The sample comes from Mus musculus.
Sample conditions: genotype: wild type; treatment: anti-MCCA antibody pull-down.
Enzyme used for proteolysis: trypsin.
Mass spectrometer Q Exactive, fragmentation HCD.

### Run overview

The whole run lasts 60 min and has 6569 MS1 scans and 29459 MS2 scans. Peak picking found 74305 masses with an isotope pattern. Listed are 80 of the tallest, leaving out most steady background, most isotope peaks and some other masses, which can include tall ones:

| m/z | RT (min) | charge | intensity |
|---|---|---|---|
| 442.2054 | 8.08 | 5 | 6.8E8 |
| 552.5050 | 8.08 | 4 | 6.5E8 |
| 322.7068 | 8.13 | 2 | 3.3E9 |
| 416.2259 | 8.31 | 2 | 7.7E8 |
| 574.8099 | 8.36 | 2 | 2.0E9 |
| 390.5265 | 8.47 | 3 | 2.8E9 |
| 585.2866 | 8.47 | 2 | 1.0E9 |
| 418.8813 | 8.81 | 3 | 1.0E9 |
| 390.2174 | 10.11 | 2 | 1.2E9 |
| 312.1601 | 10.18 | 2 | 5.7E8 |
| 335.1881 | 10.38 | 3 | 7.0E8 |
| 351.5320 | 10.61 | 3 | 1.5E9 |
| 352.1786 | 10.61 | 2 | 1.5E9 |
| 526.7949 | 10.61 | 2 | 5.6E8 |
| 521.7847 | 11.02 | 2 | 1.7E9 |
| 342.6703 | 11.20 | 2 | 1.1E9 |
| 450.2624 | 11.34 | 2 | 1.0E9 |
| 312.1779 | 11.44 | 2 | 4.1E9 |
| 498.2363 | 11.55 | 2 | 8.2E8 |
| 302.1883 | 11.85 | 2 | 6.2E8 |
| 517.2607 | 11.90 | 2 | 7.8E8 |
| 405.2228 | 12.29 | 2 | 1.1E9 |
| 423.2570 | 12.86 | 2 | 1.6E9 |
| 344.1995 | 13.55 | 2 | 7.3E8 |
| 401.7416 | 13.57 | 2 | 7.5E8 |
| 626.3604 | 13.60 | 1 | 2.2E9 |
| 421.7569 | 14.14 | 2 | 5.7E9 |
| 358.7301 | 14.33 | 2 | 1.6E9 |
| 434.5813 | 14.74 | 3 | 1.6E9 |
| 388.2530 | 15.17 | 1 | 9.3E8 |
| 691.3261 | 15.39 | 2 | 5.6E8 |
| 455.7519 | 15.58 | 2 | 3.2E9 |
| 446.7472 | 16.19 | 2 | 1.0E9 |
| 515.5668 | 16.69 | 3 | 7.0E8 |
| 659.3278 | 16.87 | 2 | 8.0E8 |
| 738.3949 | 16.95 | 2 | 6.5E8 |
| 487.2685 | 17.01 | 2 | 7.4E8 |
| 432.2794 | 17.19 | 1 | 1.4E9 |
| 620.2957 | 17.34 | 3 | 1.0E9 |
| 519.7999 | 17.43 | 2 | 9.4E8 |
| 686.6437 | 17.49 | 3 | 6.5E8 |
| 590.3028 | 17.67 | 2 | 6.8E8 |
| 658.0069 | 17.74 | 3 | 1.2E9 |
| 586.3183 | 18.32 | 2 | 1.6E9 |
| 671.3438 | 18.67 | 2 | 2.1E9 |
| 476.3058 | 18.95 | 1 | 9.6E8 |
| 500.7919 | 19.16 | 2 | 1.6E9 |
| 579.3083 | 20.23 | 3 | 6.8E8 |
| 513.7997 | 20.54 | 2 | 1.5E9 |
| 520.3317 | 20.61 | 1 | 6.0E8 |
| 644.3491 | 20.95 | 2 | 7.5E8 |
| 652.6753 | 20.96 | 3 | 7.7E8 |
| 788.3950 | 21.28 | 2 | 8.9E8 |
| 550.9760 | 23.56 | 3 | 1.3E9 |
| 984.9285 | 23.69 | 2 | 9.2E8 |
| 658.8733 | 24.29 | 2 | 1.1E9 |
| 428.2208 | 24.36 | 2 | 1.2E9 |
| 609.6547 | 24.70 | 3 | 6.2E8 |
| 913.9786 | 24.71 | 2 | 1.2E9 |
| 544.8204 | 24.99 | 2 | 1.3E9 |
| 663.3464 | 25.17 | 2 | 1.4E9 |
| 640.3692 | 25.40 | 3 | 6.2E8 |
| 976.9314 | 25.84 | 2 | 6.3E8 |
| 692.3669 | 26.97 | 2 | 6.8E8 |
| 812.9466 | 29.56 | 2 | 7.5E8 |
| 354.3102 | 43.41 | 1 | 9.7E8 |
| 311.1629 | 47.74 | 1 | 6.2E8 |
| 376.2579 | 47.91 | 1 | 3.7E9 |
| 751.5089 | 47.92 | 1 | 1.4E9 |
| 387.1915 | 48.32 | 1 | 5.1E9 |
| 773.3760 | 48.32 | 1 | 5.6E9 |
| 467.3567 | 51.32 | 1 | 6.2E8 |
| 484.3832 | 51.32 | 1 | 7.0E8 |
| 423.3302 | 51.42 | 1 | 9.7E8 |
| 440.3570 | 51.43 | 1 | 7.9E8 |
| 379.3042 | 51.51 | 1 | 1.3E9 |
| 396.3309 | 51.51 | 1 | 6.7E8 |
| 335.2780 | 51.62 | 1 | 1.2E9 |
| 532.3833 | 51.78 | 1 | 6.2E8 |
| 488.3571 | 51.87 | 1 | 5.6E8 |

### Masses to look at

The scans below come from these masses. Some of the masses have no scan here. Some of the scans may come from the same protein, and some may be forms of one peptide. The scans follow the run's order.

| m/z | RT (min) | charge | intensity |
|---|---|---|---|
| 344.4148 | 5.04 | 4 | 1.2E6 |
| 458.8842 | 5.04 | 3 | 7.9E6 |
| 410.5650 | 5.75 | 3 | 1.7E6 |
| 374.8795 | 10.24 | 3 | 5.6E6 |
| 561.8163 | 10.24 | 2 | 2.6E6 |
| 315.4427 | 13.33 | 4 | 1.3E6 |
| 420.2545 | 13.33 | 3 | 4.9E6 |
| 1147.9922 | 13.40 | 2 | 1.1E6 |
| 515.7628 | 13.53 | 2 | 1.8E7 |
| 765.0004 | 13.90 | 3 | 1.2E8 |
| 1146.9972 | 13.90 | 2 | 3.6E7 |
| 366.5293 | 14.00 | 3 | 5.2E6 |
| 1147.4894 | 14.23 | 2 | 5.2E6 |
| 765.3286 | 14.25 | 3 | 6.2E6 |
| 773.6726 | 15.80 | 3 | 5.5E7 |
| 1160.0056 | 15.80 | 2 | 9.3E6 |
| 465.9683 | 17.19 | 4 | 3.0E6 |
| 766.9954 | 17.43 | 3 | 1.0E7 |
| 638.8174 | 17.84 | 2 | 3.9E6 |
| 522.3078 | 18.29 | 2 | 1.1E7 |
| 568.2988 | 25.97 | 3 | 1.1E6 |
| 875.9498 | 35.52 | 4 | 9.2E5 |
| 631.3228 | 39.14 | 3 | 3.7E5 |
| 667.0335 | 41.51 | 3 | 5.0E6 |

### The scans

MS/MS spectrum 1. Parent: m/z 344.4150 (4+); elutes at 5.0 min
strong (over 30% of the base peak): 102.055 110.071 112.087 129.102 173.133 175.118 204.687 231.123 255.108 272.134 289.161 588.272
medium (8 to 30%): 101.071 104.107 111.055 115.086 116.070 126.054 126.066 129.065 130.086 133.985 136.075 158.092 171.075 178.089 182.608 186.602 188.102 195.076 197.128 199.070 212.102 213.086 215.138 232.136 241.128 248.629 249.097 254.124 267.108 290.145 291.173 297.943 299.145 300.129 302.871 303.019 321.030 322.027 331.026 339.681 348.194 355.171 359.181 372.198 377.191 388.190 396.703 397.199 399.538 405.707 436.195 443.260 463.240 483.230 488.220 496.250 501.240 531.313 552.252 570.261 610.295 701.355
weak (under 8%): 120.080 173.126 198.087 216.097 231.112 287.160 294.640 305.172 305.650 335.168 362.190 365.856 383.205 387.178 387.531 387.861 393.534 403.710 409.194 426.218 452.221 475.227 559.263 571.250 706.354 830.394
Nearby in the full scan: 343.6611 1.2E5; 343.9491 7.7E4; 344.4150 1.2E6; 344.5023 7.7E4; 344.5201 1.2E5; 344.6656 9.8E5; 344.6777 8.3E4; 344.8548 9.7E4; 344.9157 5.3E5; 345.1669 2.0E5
What each peak is: 175.118 [y1], 289.161 [y2], 436.195 [y3], 216.097 [b2], 241.128 [b4²⁺], 610.295 [b5], 305.650 [b5²⁺], 362.190 [b6²⁺], 405.707 [b7²⁺], 158.092 [y1-NH3], 272.134 [y2-NH3], 372.198 [y3-CH4SO], 501.240 [y4-CH4SO], 588.272 [y5-CH4SO], 701.355 [y6-CH4SO], 830.394 [y7-CH4SO], 198.087 [b2-H2O], 199.070 [b2-NH3], 463.240 [b4-H2O], 706.354 [b6-NH3], 396.703 [b7-H2O²⁺], 188.102 [a2], 496.250 [int TKHE], 102.055 [imm E], 110.071 [imm H], 112.087 [imm R-NH3]
First choice: NTKHEISEM[Oxidation]NR, firm, 99%
From: Keratin, type II cytoskeletal 5 (KRT5, P13647, Homo sapiens) (or a close relative), a common contaminant

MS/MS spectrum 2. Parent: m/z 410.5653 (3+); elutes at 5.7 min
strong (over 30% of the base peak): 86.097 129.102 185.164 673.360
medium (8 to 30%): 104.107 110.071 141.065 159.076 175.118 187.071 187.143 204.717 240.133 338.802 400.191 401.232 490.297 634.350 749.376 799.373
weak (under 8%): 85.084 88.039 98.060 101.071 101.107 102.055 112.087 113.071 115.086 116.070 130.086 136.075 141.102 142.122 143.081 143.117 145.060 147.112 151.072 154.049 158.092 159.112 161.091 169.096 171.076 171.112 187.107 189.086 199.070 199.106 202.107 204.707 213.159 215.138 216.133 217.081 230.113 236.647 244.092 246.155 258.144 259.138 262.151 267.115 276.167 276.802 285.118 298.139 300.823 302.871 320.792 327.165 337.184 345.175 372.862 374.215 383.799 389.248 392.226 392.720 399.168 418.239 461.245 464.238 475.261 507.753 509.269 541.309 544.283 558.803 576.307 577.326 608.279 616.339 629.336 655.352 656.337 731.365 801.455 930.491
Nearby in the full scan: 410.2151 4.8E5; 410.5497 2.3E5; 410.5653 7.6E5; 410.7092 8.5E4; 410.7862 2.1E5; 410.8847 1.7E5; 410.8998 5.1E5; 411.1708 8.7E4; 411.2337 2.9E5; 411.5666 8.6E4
What each peak is: 175.118 [y1], 246.155 [y2], 374.215 [y3], 475.261 [y4], 576.307 [y5], 673.360 [y6], 337.184 [y6²⁺], 801.455 [y7], 401.232 [y7²⁺], 930.491 [y8], 509.269 [y9²⁺], 558.803 [y10²⁺], 213.159 [b2], 158.092 [y1-NH3], 655.352 [y6-H2O], 656.337 [y6-NH3], 392.226 [y7-H2O²⁺], 392.720 [y7-NH3²⁺], 185.164 [a2], 327.165 [int SEK-H2O], 345.175 [int SEK], 86.097 [imm L/I], 101.071 [imm Q], 101.107 [imm K], 102.055 [imm E], 112.087 [imm R-NH3]
First choice: IVSEKPTTQAR, firm, 99%
From: Coiled-coil domain-containing protein 9B (Ccdc9b, A3KGF9)

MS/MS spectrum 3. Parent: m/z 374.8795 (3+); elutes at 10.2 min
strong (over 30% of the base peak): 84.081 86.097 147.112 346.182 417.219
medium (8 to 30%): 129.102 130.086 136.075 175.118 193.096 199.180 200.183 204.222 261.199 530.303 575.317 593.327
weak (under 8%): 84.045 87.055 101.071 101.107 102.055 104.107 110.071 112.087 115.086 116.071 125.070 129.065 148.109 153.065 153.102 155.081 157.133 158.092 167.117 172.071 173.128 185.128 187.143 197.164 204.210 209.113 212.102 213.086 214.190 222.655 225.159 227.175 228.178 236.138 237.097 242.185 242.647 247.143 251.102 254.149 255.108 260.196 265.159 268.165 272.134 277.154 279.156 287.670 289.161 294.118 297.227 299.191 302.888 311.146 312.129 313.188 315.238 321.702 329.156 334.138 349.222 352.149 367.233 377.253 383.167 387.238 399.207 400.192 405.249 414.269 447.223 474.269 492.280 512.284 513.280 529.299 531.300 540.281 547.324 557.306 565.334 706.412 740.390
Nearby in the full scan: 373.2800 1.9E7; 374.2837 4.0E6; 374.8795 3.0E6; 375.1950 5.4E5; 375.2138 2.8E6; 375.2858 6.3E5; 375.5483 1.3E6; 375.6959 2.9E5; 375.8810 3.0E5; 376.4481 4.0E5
What each peak is: 175.118 [y1], 289.161 [y2], 346.182 [y3], 417.219 [y4], 209.113 [y4²⁺], 530.303 [y5], 242.185 [b2], 405.249 [b3], 492.280 [b4], 593.327 [b5], 706.412 [b6], 158.092 [y1-NH3], 272.134 [y2-NH3], 329.156 [y3-NH3], 399.207 [y4-H2O], 400.192 [y4-NH3], 513.280 [y5-NH3], 225.159 [b2-NH3], 387.238 [b3-H2O], 474.269 [b4-H2O], 575.317 [b5-H2O], 101.107 [a1], 214.190 [a2], 377.253 [a3], 565.334 [a5], 101.071 [int AG-CO], 129.065 [int AG], 157.133 [int LA-CO], 172.071 [int GN], 185.128 [int LA], 251.102 [int YS], 277.154 [int IY], 334.138 [int YST-H2O], 352.149 [int YST], 84.081 [imm K-NH3], 86.097 [imm L/I], 87.055 [imm N], 112.087 [imm R-NH3], 136.075 [imm Y]
First choice: KIYSTLAGNR, firm, 99%
From: Electrogenic aspartate/glutamate antiporter SLC25A13, mitochondrial (Slc25a13, Q9QXX4)

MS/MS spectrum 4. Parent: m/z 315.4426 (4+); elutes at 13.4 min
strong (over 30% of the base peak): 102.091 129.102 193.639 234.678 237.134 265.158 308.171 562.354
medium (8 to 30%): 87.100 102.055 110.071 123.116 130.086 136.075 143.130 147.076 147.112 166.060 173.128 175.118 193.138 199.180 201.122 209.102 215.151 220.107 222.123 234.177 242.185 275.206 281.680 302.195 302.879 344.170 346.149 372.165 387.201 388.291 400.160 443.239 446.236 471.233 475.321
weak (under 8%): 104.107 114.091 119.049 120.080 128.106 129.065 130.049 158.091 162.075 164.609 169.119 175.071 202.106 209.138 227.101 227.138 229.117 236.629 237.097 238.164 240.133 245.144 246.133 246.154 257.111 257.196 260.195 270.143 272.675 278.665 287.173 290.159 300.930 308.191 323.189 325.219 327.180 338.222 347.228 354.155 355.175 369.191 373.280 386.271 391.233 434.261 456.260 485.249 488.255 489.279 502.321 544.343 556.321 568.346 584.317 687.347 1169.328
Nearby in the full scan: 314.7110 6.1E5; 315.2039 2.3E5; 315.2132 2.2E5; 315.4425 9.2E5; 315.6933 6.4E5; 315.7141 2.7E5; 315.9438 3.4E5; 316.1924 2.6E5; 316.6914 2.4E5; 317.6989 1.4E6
What each peak is: 147.112 [y1], 275.206 [y2], 388.291 [y3], 475.321 [y4], 238.164 [y4²⁺], 562.354 [y5], 281.680 [y5²⁺], 338.222 [y6²⁺], 237.134 [b2], 308.171 [b3], 471.233 [b4], 584.317 [b5], 129.102 [y1-H2O], 130.086 [y1-NH3], 257.196 [y2-H2O], 544.343 [y5-H2O], 272.675 [y5-H2O²⁺], 290.159 [b3-H2O], 209.138 [a2], 443.239 [a4], 556.321 [a5], 372.165 [int HAY], 485.249 [int HAYI], 110.071 [imm H], 136.075 [imm Y]
First choice: VHAYIISSLKK, firm, 99%
From: EH domain-containing protein 1 (Ehd1, Q9WVK4) (or a close relative)

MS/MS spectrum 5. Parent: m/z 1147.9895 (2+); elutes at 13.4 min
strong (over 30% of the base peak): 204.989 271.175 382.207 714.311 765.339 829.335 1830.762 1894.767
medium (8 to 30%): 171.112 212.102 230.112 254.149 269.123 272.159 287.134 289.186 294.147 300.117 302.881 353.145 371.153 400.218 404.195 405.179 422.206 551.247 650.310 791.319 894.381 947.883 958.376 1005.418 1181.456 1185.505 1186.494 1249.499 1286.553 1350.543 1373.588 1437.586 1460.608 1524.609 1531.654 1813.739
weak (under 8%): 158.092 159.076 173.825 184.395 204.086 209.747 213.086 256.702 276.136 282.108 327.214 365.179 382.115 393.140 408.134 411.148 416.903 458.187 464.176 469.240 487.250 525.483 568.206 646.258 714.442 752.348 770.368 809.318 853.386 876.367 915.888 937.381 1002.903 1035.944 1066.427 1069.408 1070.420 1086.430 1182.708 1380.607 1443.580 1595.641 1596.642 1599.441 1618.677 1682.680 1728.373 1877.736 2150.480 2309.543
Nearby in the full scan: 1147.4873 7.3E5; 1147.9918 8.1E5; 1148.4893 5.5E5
What each peak is: 294.147 [y2], 422.206 [y3], 551.247 [y4], 714.311 [y5], 829.335 [y6], 958.376 [y7], 1086.430 [y8], 1249.499 [y9], 1350.543 [y10], 1437.586 [y11], 1524.609 [y12], 1595.641 [y13], 1682.680 [y14], 1894.767 [y16], 947.883 [y16²⁺], 171.112 [b2], 272.159 [b3], 400.218 [b4], 770.368 [b8], 276.136 [y2-H2O], 404.195 [y3-H2O], 405.179 [y3-NH3], 487.250 [y4-CH4SO], 650.310 [y5-CH4SO], 765.339 [y6-CH4SO], 894.381 [y7-CH4SO], 1069.408 [y8-NH3], 1185.505 [y9-CH4SO], 1286.553 [y10-CH4SO], 1373.588 [y11-CH4SO], 1460.608 [y12-CH4SO], 1531.654 [y13-CH4SO], 1618.677 [y14-CH4SO], 1830.762 [y16-CH4SO], 1877.736 [y16-NH3], 915.888 [y16-CH4SO²⁺], 1002.903 [y17-H2O²⁺], 254.149 [b3-H2O], 382.207 [b4-H2O], 752.348 [b8-H2O], 269.123 [int GTQ-H2O], 282.108 [int PDS-H2O], 287.134 [int GTQ], 300.117 [int PDS], 371.153 [int PDSA], 458.187 [int PDSAS], 568.206 [int YEQM[Oxidation]], 1070.420 [y8-NH3+i], 1596.642 [y13+i]
First choice: LGTQPDSASSTYQEN[Deamidated]YEQM[Oxidation]K isolated at M+1, good, 90%
From: Methylcrotonoyl-CoA carboxylase beta chain, mitochondrial (Mccc2, Q3ULD5)

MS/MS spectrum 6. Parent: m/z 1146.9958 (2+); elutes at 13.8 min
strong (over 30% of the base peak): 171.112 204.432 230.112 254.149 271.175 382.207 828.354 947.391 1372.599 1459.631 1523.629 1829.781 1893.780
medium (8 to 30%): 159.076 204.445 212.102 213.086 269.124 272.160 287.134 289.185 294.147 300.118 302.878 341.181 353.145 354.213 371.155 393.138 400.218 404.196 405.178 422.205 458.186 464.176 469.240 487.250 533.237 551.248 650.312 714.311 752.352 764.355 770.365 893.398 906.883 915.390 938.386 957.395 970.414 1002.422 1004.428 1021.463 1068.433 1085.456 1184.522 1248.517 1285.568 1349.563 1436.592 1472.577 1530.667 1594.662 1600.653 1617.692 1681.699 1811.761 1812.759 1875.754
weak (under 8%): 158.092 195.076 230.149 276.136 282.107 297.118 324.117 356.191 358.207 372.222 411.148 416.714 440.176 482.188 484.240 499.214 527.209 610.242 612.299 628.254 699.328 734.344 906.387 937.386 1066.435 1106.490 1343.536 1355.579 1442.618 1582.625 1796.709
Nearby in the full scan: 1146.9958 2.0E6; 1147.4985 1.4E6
What each peak is: 294.147 [y2], 422.205 [y3], 551.248 [y4], 714.311 [y5], 828.354 [y6], 957.395 [y7], 1085.456 [y8], 1248.517 [y9], 1349.563 [y10], 1436.592 [y11], 1523.629 [y12], 1594.662 [y13], 1681.699 [y14], 1796.709 [y15], 1893.780 [y16], 947.391 [y16²⁺], 171.112 [b2], 272.160 [b3], 400.218 [b4], 612.299 [b6], 699.328 [b7], 770.365 [b8], 230.149 [y2-CH4SO], 276.136 [y2-H2O], 358.207 [y3-CH4SO], 404.196 [y3-H2O], 405.178 [y3-NH3], 487.250 [y4-CH4SO], 533.237 [y4-H2O], 650.312 [y5-CH4SO], 764.355 [y6-CH4SO], 893.398 [y7-CH4SO], 1068.433 [y8-NH3], 1184.522 [y9-CH4SO], 1285.568 [y10-CH4SO], 1372.599 [y11-CH4SO], 1459.631 [y12-CH4SO], 1530.667 [y13-CH4SO], 1617.692 [y14-CH4SO], 1829.781 [y16-CH4SO], 1875.754 [y16-H2O], 915.390 [y16-CH4SO²⁺], 938.386 [y16-H2O²⁺], 1002.422 [y17-H2O²⁺], 254.149 [b3-H2O], 382.207 [b4-H2O], 752.352 [b8-H2O], 372.222 [a4], 159.076 [int GT], 212.102 [int TQ-H2O], 213.086 [int PD], 230.112 [int TQ], 269.124 [int GTQ-H2O], 282.107 [int PDS-H2O], 287.134 [int GTQ], 300.118 [int PDS], 371.155 [int PDSA], 458.186 [int PDSAS]
First choice: LGTQPDSASSTYQENYEQM[Oxidation]K, firm, 99%
From: Methylcrotonoyl-CoA carboxylase beta chain, mitochondrial (Mccc2, Q3ULD5)

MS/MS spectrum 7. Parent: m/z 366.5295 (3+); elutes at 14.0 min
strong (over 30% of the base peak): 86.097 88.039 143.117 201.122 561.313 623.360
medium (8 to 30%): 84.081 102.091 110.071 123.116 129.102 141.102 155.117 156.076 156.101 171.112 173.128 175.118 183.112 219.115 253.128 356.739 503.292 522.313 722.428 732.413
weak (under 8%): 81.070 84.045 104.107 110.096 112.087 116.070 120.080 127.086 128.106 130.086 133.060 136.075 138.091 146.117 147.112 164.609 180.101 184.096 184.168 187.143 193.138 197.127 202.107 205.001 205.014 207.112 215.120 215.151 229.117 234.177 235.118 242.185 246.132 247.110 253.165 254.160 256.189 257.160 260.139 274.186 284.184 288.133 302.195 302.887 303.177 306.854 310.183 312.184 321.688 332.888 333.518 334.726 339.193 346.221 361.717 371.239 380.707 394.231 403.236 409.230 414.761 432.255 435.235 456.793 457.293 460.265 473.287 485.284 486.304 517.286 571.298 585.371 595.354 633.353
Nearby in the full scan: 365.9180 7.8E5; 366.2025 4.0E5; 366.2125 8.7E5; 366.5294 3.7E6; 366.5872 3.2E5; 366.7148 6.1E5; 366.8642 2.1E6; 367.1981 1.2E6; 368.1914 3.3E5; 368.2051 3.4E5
What each peak is: 156.076 [y1], 253.128 [y2], 409.230 [y3], 522.313 [y4], 623.360 [y5], 312.184 [y5²⁺], 722.428 [y6], 361.717 [y6²⁺], 435.235 [y7²⁺], 229.117 [b2], 235.118 [y2-H2O], 303.177 [y5-H2O²⁺], 403.236 [y7-CH4SO²⁺], 88.039 [a1], 201.122 [a2], 371.239 [int TIR], 86.097 [imm L/I], 110.071 [imm H], 112.087 [imm R-NH3]
First choice: DIM[Oxidation]VTIRPH, firm, 99%
From: Electrogenic aspartate/glutamate antiporter SLC25A13, mitochondrial (Slc25a13, Q9QXX4)

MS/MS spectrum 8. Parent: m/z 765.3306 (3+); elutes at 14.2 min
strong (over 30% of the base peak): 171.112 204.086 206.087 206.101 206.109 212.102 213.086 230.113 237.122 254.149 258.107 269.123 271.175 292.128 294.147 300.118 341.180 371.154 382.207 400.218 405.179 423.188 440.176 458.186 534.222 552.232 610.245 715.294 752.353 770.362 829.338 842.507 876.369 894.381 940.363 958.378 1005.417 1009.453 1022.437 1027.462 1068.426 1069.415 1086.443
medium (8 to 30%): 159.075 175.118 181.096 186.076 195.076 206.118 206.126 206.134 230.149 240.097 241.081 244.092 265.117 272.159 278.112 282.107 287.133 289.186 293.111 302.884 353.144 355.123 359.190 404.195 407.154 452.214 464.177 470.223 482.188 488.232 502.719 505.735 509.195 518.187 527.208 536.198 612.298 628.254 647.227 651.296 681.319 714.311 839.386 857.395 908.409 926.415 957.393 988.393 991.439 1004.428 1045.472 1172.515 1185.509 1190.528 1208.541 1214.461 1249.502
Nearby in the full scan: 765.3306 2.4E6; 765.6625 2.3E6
Against scan 6, this peptide measures about 0.99 Da heavier. The peaks in common include scan 6's b2, b3, b4, b6, b8 and y2. Shifted by that mass: scan 6's y3 to 423.188, y4 to 552.232, y5 to 715.294, y6 to 829.338, y7 to 958.378.
What each peak is: 294.147 [y2], 423.188 [y3], 552.232 [y4], 715.294 [y5], 829.338 [y6], 958.378 [y7], 1086.443 [y8], 1249.502 [y9], 171.112 [b2], 272.159 [b3], 400.218 [b4], 612.298 [b6], 770.362 [b8], 857.395 [b9], 1045.472 [b11], 1208.541 [b12], 230.149 [y2-CH4SO], 359.190 [y3-CH4SO], 405.179 [y3-H2O], 488.232 [y4-CH4SO], 534.222 [y4-H2O], 651.296 [y5-CH4SO], 894.381 [y7-CH4SO], 940.363 [y7-H2O], 1022.437 [y8-CH4SO], 1068.426 [y8-H2O], 1069.415 [y8-NH3], 1185.509 [y9-CH4SO], 254.149 [b3-H2O], 382.207 [b4-H2O], 681.319 [b7-H2O], 752.353 [b8-H2O], 839.386 [b9-H2O], 926.415 [b10-H2O], 1027.462 [b11-H2O], 1190.528 [b12-H2O], 269.123 [int GTQ-H2O], 282.107 [int PDS-H2O], 287.133 [int GTQ], 300.118 [int PDS], 371.154 [int PDSA], 407.154 [int ENY], 458.186 [int PDSAS], 536.198 [int ENYE]
First choice: LGTQPDSASSTYQENYEQ[Deamidated]M[Oxidation]K, firm, 98%
From: Methylcrotonoyl-CoA carboxylase beta chain, mitochondrial (Mccc2, Q3ULD5)

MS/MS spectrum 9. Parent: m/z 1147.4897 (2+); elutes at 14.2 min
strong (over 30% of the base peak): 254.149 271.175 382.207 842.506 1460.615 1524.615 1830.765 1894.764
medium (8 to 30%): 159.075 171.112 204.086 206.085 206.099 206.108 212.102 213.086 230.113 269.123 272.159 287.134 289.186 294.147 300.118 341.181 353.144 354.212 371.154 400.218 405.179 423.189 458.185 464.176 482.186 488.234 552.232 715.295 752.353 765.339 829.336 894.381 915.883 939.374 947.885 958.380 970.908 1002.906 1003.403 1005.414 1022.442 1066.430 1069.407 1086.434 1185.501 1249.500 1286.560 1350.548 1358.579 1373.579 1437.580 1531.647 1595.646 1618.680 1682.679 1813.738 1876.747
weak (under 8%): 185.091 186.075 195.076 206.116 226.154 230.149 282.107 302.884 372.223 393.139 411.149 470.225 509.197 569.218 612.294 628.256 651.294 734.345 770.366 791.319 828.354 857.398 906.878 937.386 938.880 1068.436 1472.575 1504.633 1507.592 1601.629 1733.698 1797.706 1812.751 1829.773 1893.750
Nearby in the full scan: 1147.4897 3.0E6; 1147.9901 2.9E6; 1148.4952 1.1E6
Same neutral mass as scan 8, at another charge and at about the same time. Shared peaks include scan 8's y2, y3, y4, y5, y6, y7, y8 and y9.
What each peak is: 294.147 [y2], 423.189 [y3], 552.232 [y4], 715.295 [y5], 829.336 [y6], 958.380 [y7], 1086.434 [y8], 1249.500 [y9], 1350.548 [y10], 1437.580 [y11], 1524.615 [y12], 1595.646 [y13], 1682.679 [y14], 1797.706 [y15], 1894.764 [y16], 947.885 [y16²⁺], 171.112 [b2], 272.159 [b3], 400.218 [b4], 612.294 [b6], 770.366 [b8], 857.398 [b9], 230.149 [y2-CH4SO], 405.179 [y3-H2O], 488.234 [y4-CH4SO], 651.294 [y5-CH4SO], 765.339 [y6-CH4SO], 894.381 [y7-CH4SO], 1022.442 [y8-CH4SO], 1068.436 [y8-H2O], 1069.407 [y8-NH3], 1185.501 [y9-CH4SO], 1373.579 [y11-CH4SO], 1460.615 [y12-CH4SO], 1507.592 [y12-NH3], 1531.647 [y13-CH4SO], 1618.680 [y14-CH4SO], 1733.698 [y15-CH4SO], 1830.765 [y16-CH4SO], 1876.747 [y16-H2O], 915.883 [y16-CH4SO²⁺], 938.880 [y16-H2O²⁺], 939.374 [y16-NH3²⁺], 1002.906 [y17-H2O²⁺], 1003.403 [y17-NH3²⁺], 254.149 [b3-H2O], 382.207 [b4-H2O], 752.353 [b8-H2O], 372.223 [a4], 159.075 [int GT], 185.091 [int PD-CO], 212.102 [int TQ-H2O], 213.086 [int PD], 230.113 [int TQ], 269.123 [int GTQ-H2O], 282.107 [int PDS-H2O], 287.134 [int GTQ], 300.118 [int PDS], 371.154 [int PDSA], 458.185 [int PDSAS]
First choice: LGTQPDSASSTYQENYEQ[Deamidated]M[Oxidation]K, firm, 99%
From: Methylcrotonoyl-CoA carboxylase beta chain, mitochondrial (Mccc2, Q3ULD5)

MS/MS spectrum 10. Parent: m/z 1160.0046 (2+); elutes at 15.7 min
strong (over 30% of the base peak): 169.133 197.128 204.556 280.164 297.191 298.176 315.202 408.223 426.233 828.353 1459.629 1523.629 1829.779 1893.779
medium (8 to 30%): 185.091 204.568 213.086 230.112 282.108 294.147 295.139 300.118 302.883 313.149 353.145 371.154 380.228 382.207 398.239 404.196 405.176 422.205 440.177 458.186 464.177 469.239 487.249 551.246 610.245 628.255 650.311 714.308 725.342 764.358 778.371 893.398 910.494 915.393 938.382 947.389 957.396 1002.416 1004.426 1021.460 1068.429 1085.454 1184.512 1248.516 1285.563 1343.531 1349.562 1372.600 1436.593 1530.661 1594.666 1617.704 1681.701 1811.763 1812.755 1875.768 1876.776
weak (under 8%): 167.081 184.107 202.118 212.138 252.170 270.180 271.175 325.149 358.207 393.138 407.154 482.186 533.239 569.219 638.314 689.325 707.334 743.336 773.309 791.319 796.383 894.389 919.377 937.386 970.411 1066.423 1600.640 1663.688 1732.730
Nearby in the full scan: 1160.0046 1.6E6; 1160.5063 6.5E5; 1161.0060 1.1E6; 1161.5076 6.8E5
Against scan 6, the neutral mass is about 26.02 Da heavier. The peaks in common include that scan's y9, y10, y11, y12, y13, y14, y16 and y16²⁺. Moved by the same mass: scan 6's b2 to 197.128, b3 to 298.176, b4 to 426.233, b6 to 638.314, b7 to 725.342.
What each peak is: 294.147 [y2], 422.205 [y3], 551.246 [y4], 714.308 [y5], 828.353 [y6], 957.396 [y7], 1085.454 [y8], 1248.516 [y9], 1349.562 [y10], 1436.593 [y11], 1523.629 [y12], 1594.666 [y13], 1681.701 [y14], 1893.779 [y16], 947.389 [y16²⁺], 197.128 [b2], 298.176 [b3], 426.233 [b4], 638.314 [b6], 725.342 [b7], 796.383 [b8], 358.207 [y3-CH4SO], 404.196 [y3-H2O], 405.176 [y3-NH3], 487.249 [y4-CH4SO], 533.239 [y4-H2O], 650.311 [y5-CH4SO], 764.358 [y6-CH4SO], 893.398 [y7-CH4SO], 1021.460 [y8-CH4SO], 1068.429 [y8-NH3], 1184.512 [y9-CH4SO], 1285.563 [y10-CH4SO], 1372.600 [y11-CH4SO], 1459.629 [y12-CH4SO], 1530.661 [y13-CH4SO], 1617.704 [y14-CH4SO], 1663.688 [y14-H2O], 1732.730 [y15-CH4SO], 1829.779 [y16-CH4SO], 1875.768 [y16-H2O], 915.393 [y16-CH4SO²⁺], 938.382 [y16-H2O²⁺], 1002.416 [y17-H2O²⁺], 280.164 [b3-H2O], 408.223 [b4-H2O], 707.334 [b7-H2O], 778.371 [b8-H2O], 169.133 [a2], 270.180 [a3], 398.239 [a4], 185.091 [int PD-CO], 202.118 [int TQ-CO], 213.086 [int PD], 230.112 [int TQ], 282.108 [int PDS-H2O], 300.118 [int PDS], 371.154 [int PDSA], 407.154 [int ENY], 458.186 [int PDSAS], 1876.776 [y16-H2O+i]
First choice: [Delta:H(2)C(2)]-LGTQPDSASSTYQENYEQM[Oxidation]K, good, 90%
From: Methylcrotonoyl-CoA carboxylase beta chain, mitochondrial (Mccc2, Q3ULD5)

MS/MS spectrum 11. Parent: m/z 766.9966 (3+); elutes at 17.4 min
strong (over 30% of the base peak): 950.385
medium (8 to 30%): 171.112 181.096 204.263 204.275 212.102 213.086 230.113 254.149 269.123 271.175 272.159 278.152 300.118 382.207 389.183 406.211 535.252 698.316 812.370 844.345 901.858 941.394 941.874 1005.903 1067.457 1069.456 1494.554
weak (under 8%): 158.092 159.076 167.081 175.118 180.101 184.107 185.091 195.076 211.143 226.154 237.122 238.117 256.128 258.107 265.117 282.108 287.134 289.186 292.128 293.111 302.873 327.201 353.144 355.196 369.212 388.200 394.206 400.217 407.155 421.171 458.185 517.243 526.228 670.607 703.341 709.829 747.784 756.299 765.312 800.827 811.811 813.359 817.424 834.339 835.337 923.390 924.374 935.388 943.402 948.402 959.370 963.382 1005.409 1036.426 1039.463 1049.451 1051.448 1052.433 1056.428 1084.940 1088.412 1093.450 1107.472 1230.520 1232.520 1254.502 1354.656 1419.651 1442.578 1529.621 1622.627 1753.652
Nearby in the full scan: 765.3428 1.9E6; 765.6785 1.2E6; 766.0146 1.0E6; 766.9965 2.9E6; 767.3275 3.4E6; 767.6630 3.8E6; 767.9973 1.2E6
What each peak is: -
First choice: unidentified

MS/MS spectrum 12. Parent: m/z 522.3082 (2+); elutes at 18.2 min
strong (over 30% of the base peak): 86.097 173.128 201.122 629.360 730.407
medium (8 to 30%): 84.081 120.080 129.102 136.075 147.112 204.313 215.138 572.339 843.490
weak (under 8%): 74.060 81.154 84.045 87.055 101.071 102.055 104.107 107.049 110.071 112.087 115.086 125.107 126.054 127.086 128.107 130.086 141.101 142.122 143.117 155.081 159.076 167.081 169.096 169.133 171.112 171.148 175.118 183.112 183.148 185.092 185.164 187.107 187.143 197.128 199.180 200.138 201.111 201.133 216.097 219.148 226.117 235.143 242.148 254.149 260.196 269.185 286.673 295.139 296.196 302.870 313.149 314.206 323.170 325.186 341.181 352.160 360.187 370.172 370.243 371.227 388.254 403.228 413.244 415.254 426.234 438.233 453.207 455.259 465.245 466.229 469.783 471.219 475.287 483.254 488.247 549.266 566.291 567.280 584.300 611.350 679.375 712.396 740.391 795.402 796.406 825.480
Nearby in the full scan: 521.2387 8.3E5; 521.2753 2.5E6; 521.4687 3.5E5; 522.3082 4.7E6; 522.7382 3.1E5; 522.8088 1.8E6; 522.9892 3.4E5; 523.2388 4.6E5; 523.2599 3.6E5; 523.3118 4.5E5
What each peak is: 147.112 [y1], 260.196 [y2], 388.254 [y3], 475.287 [y4], 572.339 [y5], 286.673 [y5²⁺], 629.360 [y6], 730.407 [y7], 843.490 [y8], 201.122 [b2], 314.206 [b3], 415.254 [b4], 129.102 [y1-H2O], 130.086 [y1-NH3], 370.243 [y3-H2O], 371.227 [y3-NH3], 611.350 [y6-H2O], 712.396 [y7-H2O], 825.480 [y8-H2O], 413.244 [y8-H2O²⁺], 469.783 [y9-H2O²⁺], 183.112 [b2-H2O], 296.196 [b3-H2O], 173.128 [a2], 127.086 [int GP-CO], 155.081 [int GP], 159.076 [int TG], 167.081 [int PS-H2O], 185.092 [int PS], 187.143 [int LT-CO], 197.128 [int LT-H2O], 215.138 [int LT], 216.097 [int SQ], 242.148 [int QL], 295.139 [int PSQ-H2O], 313.149 [int PSQ], 370.172 [int GPSQ], 426.234 [int PSQL], 74.060 [imm T], 84.045 [imm Q-NH3], 84.081 [imm K-NH3], 86.097 [imm L/I], 101.071 [imm Q]
First choice: SLLTGPSQLK, firm, 99%
From: Phosphoglucomutase-like protein 5 (Pgm5, Q8BZF8)

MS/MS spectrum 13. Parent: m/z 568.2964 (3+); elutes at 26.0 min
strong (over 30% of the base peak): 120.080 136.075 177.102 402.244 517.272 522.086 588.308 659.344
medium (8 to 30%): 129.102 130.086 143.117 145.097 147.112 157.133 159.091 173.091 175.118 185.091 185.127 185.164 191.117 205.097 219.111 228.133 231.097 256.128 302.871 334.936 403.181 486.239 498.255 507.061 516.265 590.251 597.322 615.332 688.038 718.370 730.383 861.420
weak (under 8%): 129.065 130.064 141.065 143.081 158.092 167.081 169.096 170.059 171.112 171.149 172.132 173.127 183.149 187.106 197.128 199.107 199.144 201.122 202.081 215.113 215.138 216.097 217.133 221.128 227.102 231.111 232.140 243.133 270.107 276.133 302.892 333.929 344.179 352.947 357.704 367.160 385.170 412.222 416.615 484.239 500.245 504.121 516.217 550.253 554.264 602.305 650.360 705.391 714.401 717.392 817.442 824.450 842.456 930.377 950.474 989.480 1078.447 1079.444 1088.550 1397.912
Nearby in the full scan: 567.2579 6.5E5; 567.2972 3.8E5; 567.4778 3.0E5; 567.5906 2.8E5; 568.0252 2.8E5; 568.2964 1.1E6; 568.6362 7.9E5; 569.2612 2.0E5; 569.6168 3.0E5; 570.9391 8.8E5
What each peak is: 175.118 [y1], 232.140 [y2], 402.244 [y4], 517.272 [y5], 588.308 [y6], 659.344 [y7], 730.383 [y8], 861.420 [y9], 989.480 [y10], 1088.550 [y11], 173.091 [b2], 403.181 [b4], 516.265 [b5], 615.332 [b6], 714.401 [b7], 842.456 [b8], 158.092 [y1-NH3], 215.113 [y2-NH3], 500.245 [y5-NH3], 256.128 [b3-H2O], 385.170 [b4-H2O], 498.255 [b5-H2O], 597.322 [b6-H2O], 824.450 [b8-H2O], 145.097 [a2], 228.133 [int GIG], 344.179 [int TEI]
First choice: TATEIVVQMAAAN[Deamidated]GIGR, firm, 99%
From: Phosphoglucomutase-like protein 5 (Pgm5, Q8BZF8)

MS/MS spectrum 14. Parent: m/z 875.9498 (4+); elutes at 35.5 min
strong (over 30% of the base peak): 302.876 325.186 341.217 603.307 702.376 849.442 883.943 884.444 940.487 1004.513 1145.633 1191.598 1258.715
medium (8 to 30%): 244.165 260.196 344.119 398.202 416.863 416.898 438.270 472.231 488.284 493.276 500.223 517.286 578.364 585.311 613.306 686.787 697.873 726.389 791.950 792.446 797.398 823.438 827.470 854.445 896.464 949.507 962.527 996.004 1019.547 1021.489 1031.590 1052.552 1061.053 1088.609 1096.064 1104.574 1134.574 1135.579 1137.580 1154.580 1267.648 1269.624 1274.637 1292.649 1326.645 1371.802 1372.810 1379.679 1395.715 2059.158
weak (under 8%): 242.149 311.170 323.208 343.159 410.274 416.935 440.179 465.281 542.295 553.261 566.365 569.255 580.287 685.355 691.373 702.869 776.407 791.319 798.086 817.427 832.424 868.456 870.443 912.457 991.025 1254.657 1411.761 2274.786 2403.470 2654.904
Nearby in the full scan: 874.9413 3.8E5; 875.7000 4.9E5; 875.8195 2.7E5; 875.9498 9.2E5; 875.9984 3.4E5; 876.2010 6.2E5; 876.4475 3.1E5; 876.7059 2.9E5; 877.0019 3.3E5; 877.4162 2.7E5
What each peak is: 260.196 [y2], 603.307 [y5], 702.376 [y6], 849.442 [y7], 962.527 [y8], 1019.547 [y9], 1134.574 [y10], 1191.598 [y11], 1292.649 [y12], 1379.679 [y13], 500.223 [b4], 613.306 [b5], 726.389 [b6], 854.445 [b7], 883.943 [b15²⁺], 940.487 [b16²⁺], 1004.513 [b17²⁺], 1061.053 [b18²⁺], 1104.574 [b19²⁺], 1269.624 [b23²⁺], 884.444 [b24³⁺], 685.355 [y6-NH3], 832.424 [y7-NH3], 1274.637 [y12-H2O], 996.004 [b17-NH3²⁺], 1096.064 [b19-NH3²⁺], 472.231 [a4], 585.311 [a5], 242.149 [int LQ], 343.159 [int NDL], 344.119 [int NND], 1135.579 [y10+i]
First choice: SFQHLLQTLNRPDSELQLSTGN[Deamidated]GLFVNNDLK isolated at M+1, good, 90%
From: Alpha-1-antitrypsin 1-3 (Serpina1c, Q00896) (or a close relative)

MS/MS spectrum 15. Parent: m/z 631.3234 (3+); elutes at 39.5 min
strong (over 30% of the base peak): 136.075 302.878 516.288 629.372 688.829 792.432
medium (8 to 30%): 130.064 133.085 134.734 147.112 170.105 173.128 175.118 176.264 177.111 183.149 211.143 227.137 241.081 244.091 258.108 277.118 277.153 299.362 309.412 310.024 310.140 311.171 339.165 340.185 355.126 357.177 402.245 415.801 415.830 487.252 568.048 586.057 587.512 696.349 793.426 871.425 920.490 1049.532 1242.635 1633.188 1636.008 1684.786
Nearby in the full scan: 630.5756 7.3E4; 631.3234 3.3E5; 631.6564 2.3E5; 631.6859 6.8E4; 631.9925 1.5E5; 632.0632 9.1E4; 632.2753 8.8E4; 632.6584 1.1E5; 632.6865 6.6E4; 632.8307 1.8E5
What each peak is: 175.118 [y1], 402.245 [y3], 516.288 [y4], 629.372 [y5], 792.432 [y6], 920.490 [y7], 1049.532 [y8], 244.091 [b2], 357.177 [b3], 696.349 [b6], 339.165 [b3-H2O], 340.185 [int LEP], 487.252 [int EPLF], 136.075 [imm Y]
First choice: Q[Deamidated]NLEPLFEQYINNLR, fair, 75% / QN[Deamidated]LEPLFEQYINNLR, speculative, 20%
Too few site-determining ions to place the modification firmly.
From: Keratin, type II cytoskeletal 5 (KRT5, P13647, Homo sapiens) (or a close relative), a common contaminant

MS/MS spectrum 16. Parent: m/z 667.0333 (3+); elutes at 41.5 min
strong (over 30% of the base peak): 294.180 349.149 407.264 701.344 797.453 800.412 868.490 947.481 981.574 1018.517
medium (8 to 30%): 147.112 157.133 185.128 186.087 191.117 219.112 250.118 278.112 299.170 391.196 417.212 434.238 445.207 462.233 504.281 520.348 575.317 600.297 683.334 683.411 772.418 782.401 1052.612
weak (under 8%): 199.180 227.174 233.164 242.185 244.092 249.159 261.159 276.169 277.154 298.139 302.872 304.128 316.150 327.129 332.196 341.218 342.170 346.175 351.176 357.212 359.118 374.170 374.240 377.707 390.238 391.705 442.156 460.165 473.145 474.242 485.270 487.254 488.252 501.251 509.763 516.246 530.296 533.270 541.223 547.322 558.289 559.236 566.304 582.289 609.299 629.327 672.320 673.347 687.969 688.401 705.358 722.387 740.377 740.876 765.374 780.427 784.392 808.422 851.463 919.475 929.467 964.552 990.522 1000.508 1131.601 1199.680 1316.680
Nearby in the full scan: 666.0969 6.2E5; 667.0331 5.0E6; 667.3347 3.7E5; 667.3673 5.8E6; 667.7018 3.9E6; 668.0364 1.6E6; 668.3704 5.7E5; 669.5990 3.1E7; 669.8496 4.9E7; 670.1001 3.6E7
What each peak is: 147.112 [y1], 294.180 [y2], 407.264 [y3], 520.348 [y4], 683.411 [y5], 797.453 [y6], 868.490 [y7], 981.574 [y8], 1052.612 [y9], 1199.680 [y10], 242.185 [b2], 357.212 [b3], 485.270 [b4], 600.297 [b5], 701.344 [b6], 351.176 [b6²⁺], 800.412 [b7], 947.481 [b8], 474.242 [b8²⁺], 1018.517 [b9], 509.763 [b9²⁺], 1131.601 [b10], 566.304 [b10²⁺], 1316.680 [b12], 740.377 [b13²⁺], 276.169 [y2-H2O], 277.154 [y2-NH3], 390.238 [y3-NH3], 780.427 [y6-NH3], 851.463 [y7-NH3], 964.552 [y8-NH3], 582.289 [b5-H2O], 683.334 [b6-H2O], 342.170 [b6-H2O²⁺], 782.401 [b7-H2O], 391.705 [b7-H2O²⁺], 929.467 [b8-H2O], 1000.508 [b9-H2O], 501.251 [b9-NH3²⁺], 673.347 [a6], 772.418 [a7], 990.522 [a9], 157.133 [int AL-CO], 185.128 [int AL], 186.087 [int AN], 191.117 [int FA-CO], 199.180 [int IL-CO], 219.112 [int FA], 227.174 [int IL], 233.164 [int LF-CO], 244.092 [int DQ], 250.118 [int NY-CO], 261.159 [int LF], 278.112 [int NY], 298.139 [int DTV-H2O], 299.170 [int LAN], 316.150 [int DTV], 332.196 [int FAL], 349.149 [int ANY], 359.118 [int DQD], 374.240 [int ILF], 391.196 [int NYI], 460.165 [int DQDT], 462.233 [int LANY], 504.281 [int NYIL], 740.876 [b13²⁺+i]
First choice: KLDQDTVFALANYILFK, firm, 99%
From: Alpha-1-antitrypsin 1-3 (Serpina1c, Q00896) (or a close relative)

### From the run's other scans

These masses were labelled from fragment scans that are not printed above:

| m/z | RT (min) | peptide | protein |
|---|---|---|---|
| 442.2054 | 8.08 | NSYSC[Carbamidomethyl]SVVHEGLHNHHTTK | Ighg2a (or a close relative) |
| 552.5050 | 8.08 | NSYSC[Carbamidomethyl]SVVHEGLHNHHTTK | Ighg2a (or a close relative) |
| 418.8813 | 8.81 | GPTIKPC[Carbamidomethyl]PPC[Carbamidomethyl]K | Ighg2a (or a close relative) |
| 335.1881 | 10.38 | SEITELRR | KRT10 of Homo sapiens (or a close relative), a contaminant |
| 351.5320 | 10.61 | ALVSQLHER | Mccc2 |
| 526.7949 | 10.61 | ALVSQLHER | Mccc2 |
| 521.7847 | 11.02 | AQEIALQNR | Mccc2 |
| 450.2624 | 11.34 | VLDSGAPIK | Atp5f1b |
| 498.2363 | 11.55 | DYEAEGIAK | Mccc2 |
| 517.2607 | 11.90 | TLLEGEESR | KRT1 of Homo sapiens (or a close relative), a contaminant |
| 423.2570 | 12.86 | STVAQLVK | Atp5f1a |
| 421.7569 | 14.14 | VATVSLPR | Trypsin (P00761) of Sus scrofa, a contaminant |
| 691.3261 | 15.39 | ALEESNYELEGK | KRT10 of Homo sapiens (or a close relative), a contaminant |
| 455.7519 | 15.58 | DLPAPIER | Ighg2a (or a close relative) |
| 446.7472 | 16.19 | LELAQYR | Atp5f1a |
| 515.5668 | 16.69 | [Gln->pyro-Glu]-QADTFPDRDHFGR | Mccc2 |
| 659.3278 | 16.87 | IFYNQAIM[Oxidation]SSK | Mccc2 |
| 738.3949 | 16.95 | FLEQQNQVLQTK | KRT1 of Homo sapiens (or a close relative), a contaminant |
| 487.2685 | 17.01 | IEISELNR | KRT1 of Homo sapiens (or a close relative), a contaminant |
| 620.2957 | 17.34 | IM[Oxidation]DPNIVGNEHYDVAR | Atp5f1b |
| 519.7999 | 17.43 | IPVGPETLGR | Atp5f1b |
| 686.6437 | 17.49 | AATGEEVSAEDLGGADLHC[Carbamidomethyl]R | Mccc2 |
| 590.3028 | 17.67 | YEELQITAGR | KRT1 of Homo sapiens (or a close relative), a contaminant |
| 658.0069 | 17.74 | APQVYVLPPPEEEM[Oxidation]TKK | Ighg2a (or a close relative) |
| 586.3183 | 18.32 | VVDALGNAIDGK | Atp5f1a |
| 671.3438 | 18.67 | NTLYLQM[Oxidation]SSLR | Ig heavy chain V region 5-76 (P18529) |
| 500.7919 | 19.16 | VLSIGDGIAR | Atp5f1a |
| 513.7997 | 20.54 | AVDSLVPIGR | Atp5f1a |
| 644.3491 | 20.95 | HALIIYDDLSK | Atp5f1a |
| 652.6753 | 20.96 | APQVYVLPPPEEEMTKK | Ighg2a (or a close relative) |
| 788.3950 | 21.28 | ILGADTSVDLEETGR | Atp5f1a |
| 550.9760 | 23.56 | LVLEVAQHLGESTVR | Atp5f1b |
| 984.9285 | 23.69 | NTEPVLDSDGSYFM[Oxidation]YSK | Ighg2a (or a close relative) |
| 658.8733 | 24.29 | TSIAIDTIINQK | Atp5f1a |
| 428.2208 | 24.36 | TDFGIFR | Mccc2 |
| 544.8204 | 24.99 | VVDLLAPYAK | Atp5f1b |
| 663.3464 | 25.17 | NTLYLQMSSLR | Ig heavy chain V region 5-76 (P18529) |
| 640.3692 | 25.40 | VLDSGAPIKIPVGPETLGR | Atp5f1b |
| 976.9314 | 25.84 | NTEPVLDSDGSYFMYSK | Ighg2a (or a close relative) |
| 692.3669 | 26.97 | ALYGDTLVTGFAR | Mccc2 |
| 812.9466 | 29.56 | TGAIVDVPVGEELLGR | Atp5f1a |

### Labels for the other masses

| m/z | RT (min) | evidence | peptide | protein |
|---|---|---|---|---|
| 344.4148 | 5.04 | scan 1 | NTKHEISEM[Oxidation]NR | KRT5 of Homo sapiens (or a close relative), a contaminant |
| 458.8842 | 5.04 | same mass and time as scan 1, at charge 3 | NTKHEISEM[Oxidation]NR | KRT5 of Homo sapiens (or a close relative), a contaminant |
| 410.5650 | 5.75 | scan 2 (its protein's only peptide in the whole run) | IVSEKPTTQAR | Ccdc9b (rests on one peptide) |
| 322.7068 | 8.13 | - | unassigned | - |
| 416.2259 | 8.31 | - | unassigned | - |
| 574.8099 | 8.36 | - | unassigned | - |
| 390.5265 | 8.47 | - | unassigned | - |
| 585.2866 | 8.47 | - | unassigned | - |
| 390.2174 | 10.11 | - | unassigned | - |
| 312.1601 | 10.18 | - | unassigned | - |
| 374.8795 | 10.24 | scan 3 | KIYSTLAGNR | Slc25a13 |
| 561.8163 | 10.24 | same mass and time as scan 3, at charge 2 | KIYSTLAGNR | Slc25a13 |
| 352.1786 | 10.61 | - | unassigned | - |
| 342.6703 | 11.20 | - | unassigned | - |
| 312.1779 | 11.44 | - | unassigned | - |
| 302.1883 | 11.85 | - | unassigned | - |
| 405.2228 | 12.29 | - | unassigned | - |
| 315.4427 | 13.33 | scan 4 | VHAYIISSLKK | Ehd1 (or a close relative) |
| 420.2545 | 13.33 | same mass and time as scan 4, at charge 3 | VHAYIISSLKK | Ehd1 (or a close relative) |
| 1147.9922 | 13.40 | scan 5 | LGTQPDSASSTYQEN[Deamidated]YEQM[Oxidation]K isolated at M+1 | Mccc2 |
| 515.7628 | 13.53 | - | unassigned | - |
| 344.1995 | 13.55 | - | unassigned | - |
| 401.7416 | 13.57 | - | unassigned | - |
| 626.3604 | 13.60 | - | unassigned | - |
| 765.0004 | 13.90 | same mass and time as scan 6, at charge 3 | LGTQPDSASSTYQENYEQM[Oxidation]K | Mccc2 |
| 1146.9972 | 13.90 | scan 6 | LGTQPDSASSTYQENYEQM[Oxidation]K | Mccc2 |
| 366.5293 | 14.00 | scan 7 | DIM[Oxidation]VTIRPH | Slc25a13 |
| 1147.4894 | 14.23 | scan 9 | LGTQPDSASSTYQENYEQ[Deamidated]M[Oxidation]K | Mccc2 |
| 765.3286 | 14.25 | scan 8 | LGTQPDSASSTYQENYEQ[Deamidated]M[Oxidation]K | Mccc2 |
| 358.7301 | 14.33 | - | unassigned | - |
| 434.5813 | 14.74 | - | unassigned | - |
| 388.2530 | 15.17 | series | probably an ethoxylated polymer, in a series with steps of C2H4O | - |
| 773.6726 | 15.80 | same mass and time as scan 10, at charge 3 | [Delta:H(2)C(2)]-LGTQPDSASSTYQENYEQM[Oxidation]K | Mccc2 |
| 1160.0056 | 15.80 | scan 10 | [Delta:H(2)C(2)]-LGTQPDSASSTYQENYEQM[Oxidation]K | Mccc2 |
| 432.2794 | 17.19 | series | probably an ethoxylated polymer, in a series with steps of C2H4O | - |
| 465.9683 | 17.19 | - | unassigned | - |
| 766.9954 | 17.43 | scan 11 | unassigned | - |
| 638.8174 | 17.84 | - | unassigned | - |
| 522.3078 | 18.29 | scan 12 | SLLTGPSQLK | Pgm5 |
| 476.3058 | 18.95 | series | probably an ethoxylated polymer, in a series with steps of C2H4O | - |
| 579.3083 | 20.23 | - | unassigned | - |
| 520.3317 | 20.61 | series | probably an ethoxylated polymer, in a series with steps of C2H4O | - |
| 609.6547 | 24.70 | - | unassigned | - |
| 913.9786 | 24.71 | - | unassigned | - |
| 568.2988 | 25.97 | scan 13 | TATEIVVQMAAAN[Deamidated]GIGR | Pgm5 |
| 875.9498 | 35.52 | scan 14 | SFQHLLQTLNRPDSELQLSTGN[Deamidated]GLFVNNDLK isolated at M+1 | Serpina1c (or a close relative) |
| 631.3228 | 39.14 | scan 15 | Q[Deamidated]NLEPLFEQYINNLR (site uncertain) | KRT5 of Homo sapiens (or a close relative), a contaminant |
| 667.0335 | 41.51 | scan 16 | KLDQDTVFALANYILFK | Serpina1c (or a close relative) |
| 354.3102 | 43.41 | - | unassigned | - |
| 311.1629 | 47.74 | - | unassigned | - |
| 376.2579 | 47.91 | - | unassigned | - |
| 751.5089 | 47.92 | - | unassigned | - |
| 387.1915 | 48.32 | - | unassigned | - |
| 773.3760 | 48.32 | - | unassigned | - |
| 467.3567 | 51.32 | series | probably an ethoxylated polymer, in a series with steps of C2H4O | - |
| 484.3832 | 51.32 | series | probably an ethoxylated polymer, in a series with steps of C2H4O | - |
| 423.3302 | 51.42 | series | probably an ethoxylated polymer, in a series with steps of C2H4O | - |
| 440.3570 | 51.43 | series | probably an ethoxylated polymer, in a series with steps of C2H4O | - |
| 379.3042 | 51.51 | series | probably an ethoxylated polymer, in a series with steps of C2H4O | - |
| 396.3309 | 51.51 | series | probably an ethoxylated polymer, in a series with steps of C2H4O | - |
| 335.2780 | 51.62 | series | probably an ethoxylated polymer, in a series with steps of C2H4O | - |
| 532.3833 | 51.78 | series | probably an ethoxylated polymer, in a series with steps of C2H4O | - |
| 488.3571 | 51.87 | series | probably an ethoxylated polymer, in a series with steps of C2H4O | - |

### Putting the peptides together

- Scans 1 and 15: 2 peptides of Keratin, type II cytoskeletal 5 (KRT5, P13647, Homo sapiens), a common contaminant. These scans cover residues 213-227 and 381-391 of its 590 residues.
- Scans 3 and 7: 2 peptides of Electrogenic aspartate/glutamate antiporter SLC25A13, mitochondrial (Slc25a13, Q9QXX4). These scans cover residues 185-193 and 235-244 of its 676 residues.
- Scans 12 and 13: 2 peptides of Phosphoglucomutase-like protein 5 (Pgm5, Q8BZF8). These scans cover residues 74-90 and 215-224 of its 567 residues.
- Scans 14 and 16: 2 peptides of Alpha-1-antitrypsin 1-3 (Serpina1c, Q00896). These scans cover residues 113-143 and 193-209 of its 412 residues. Each could also come from a close relative.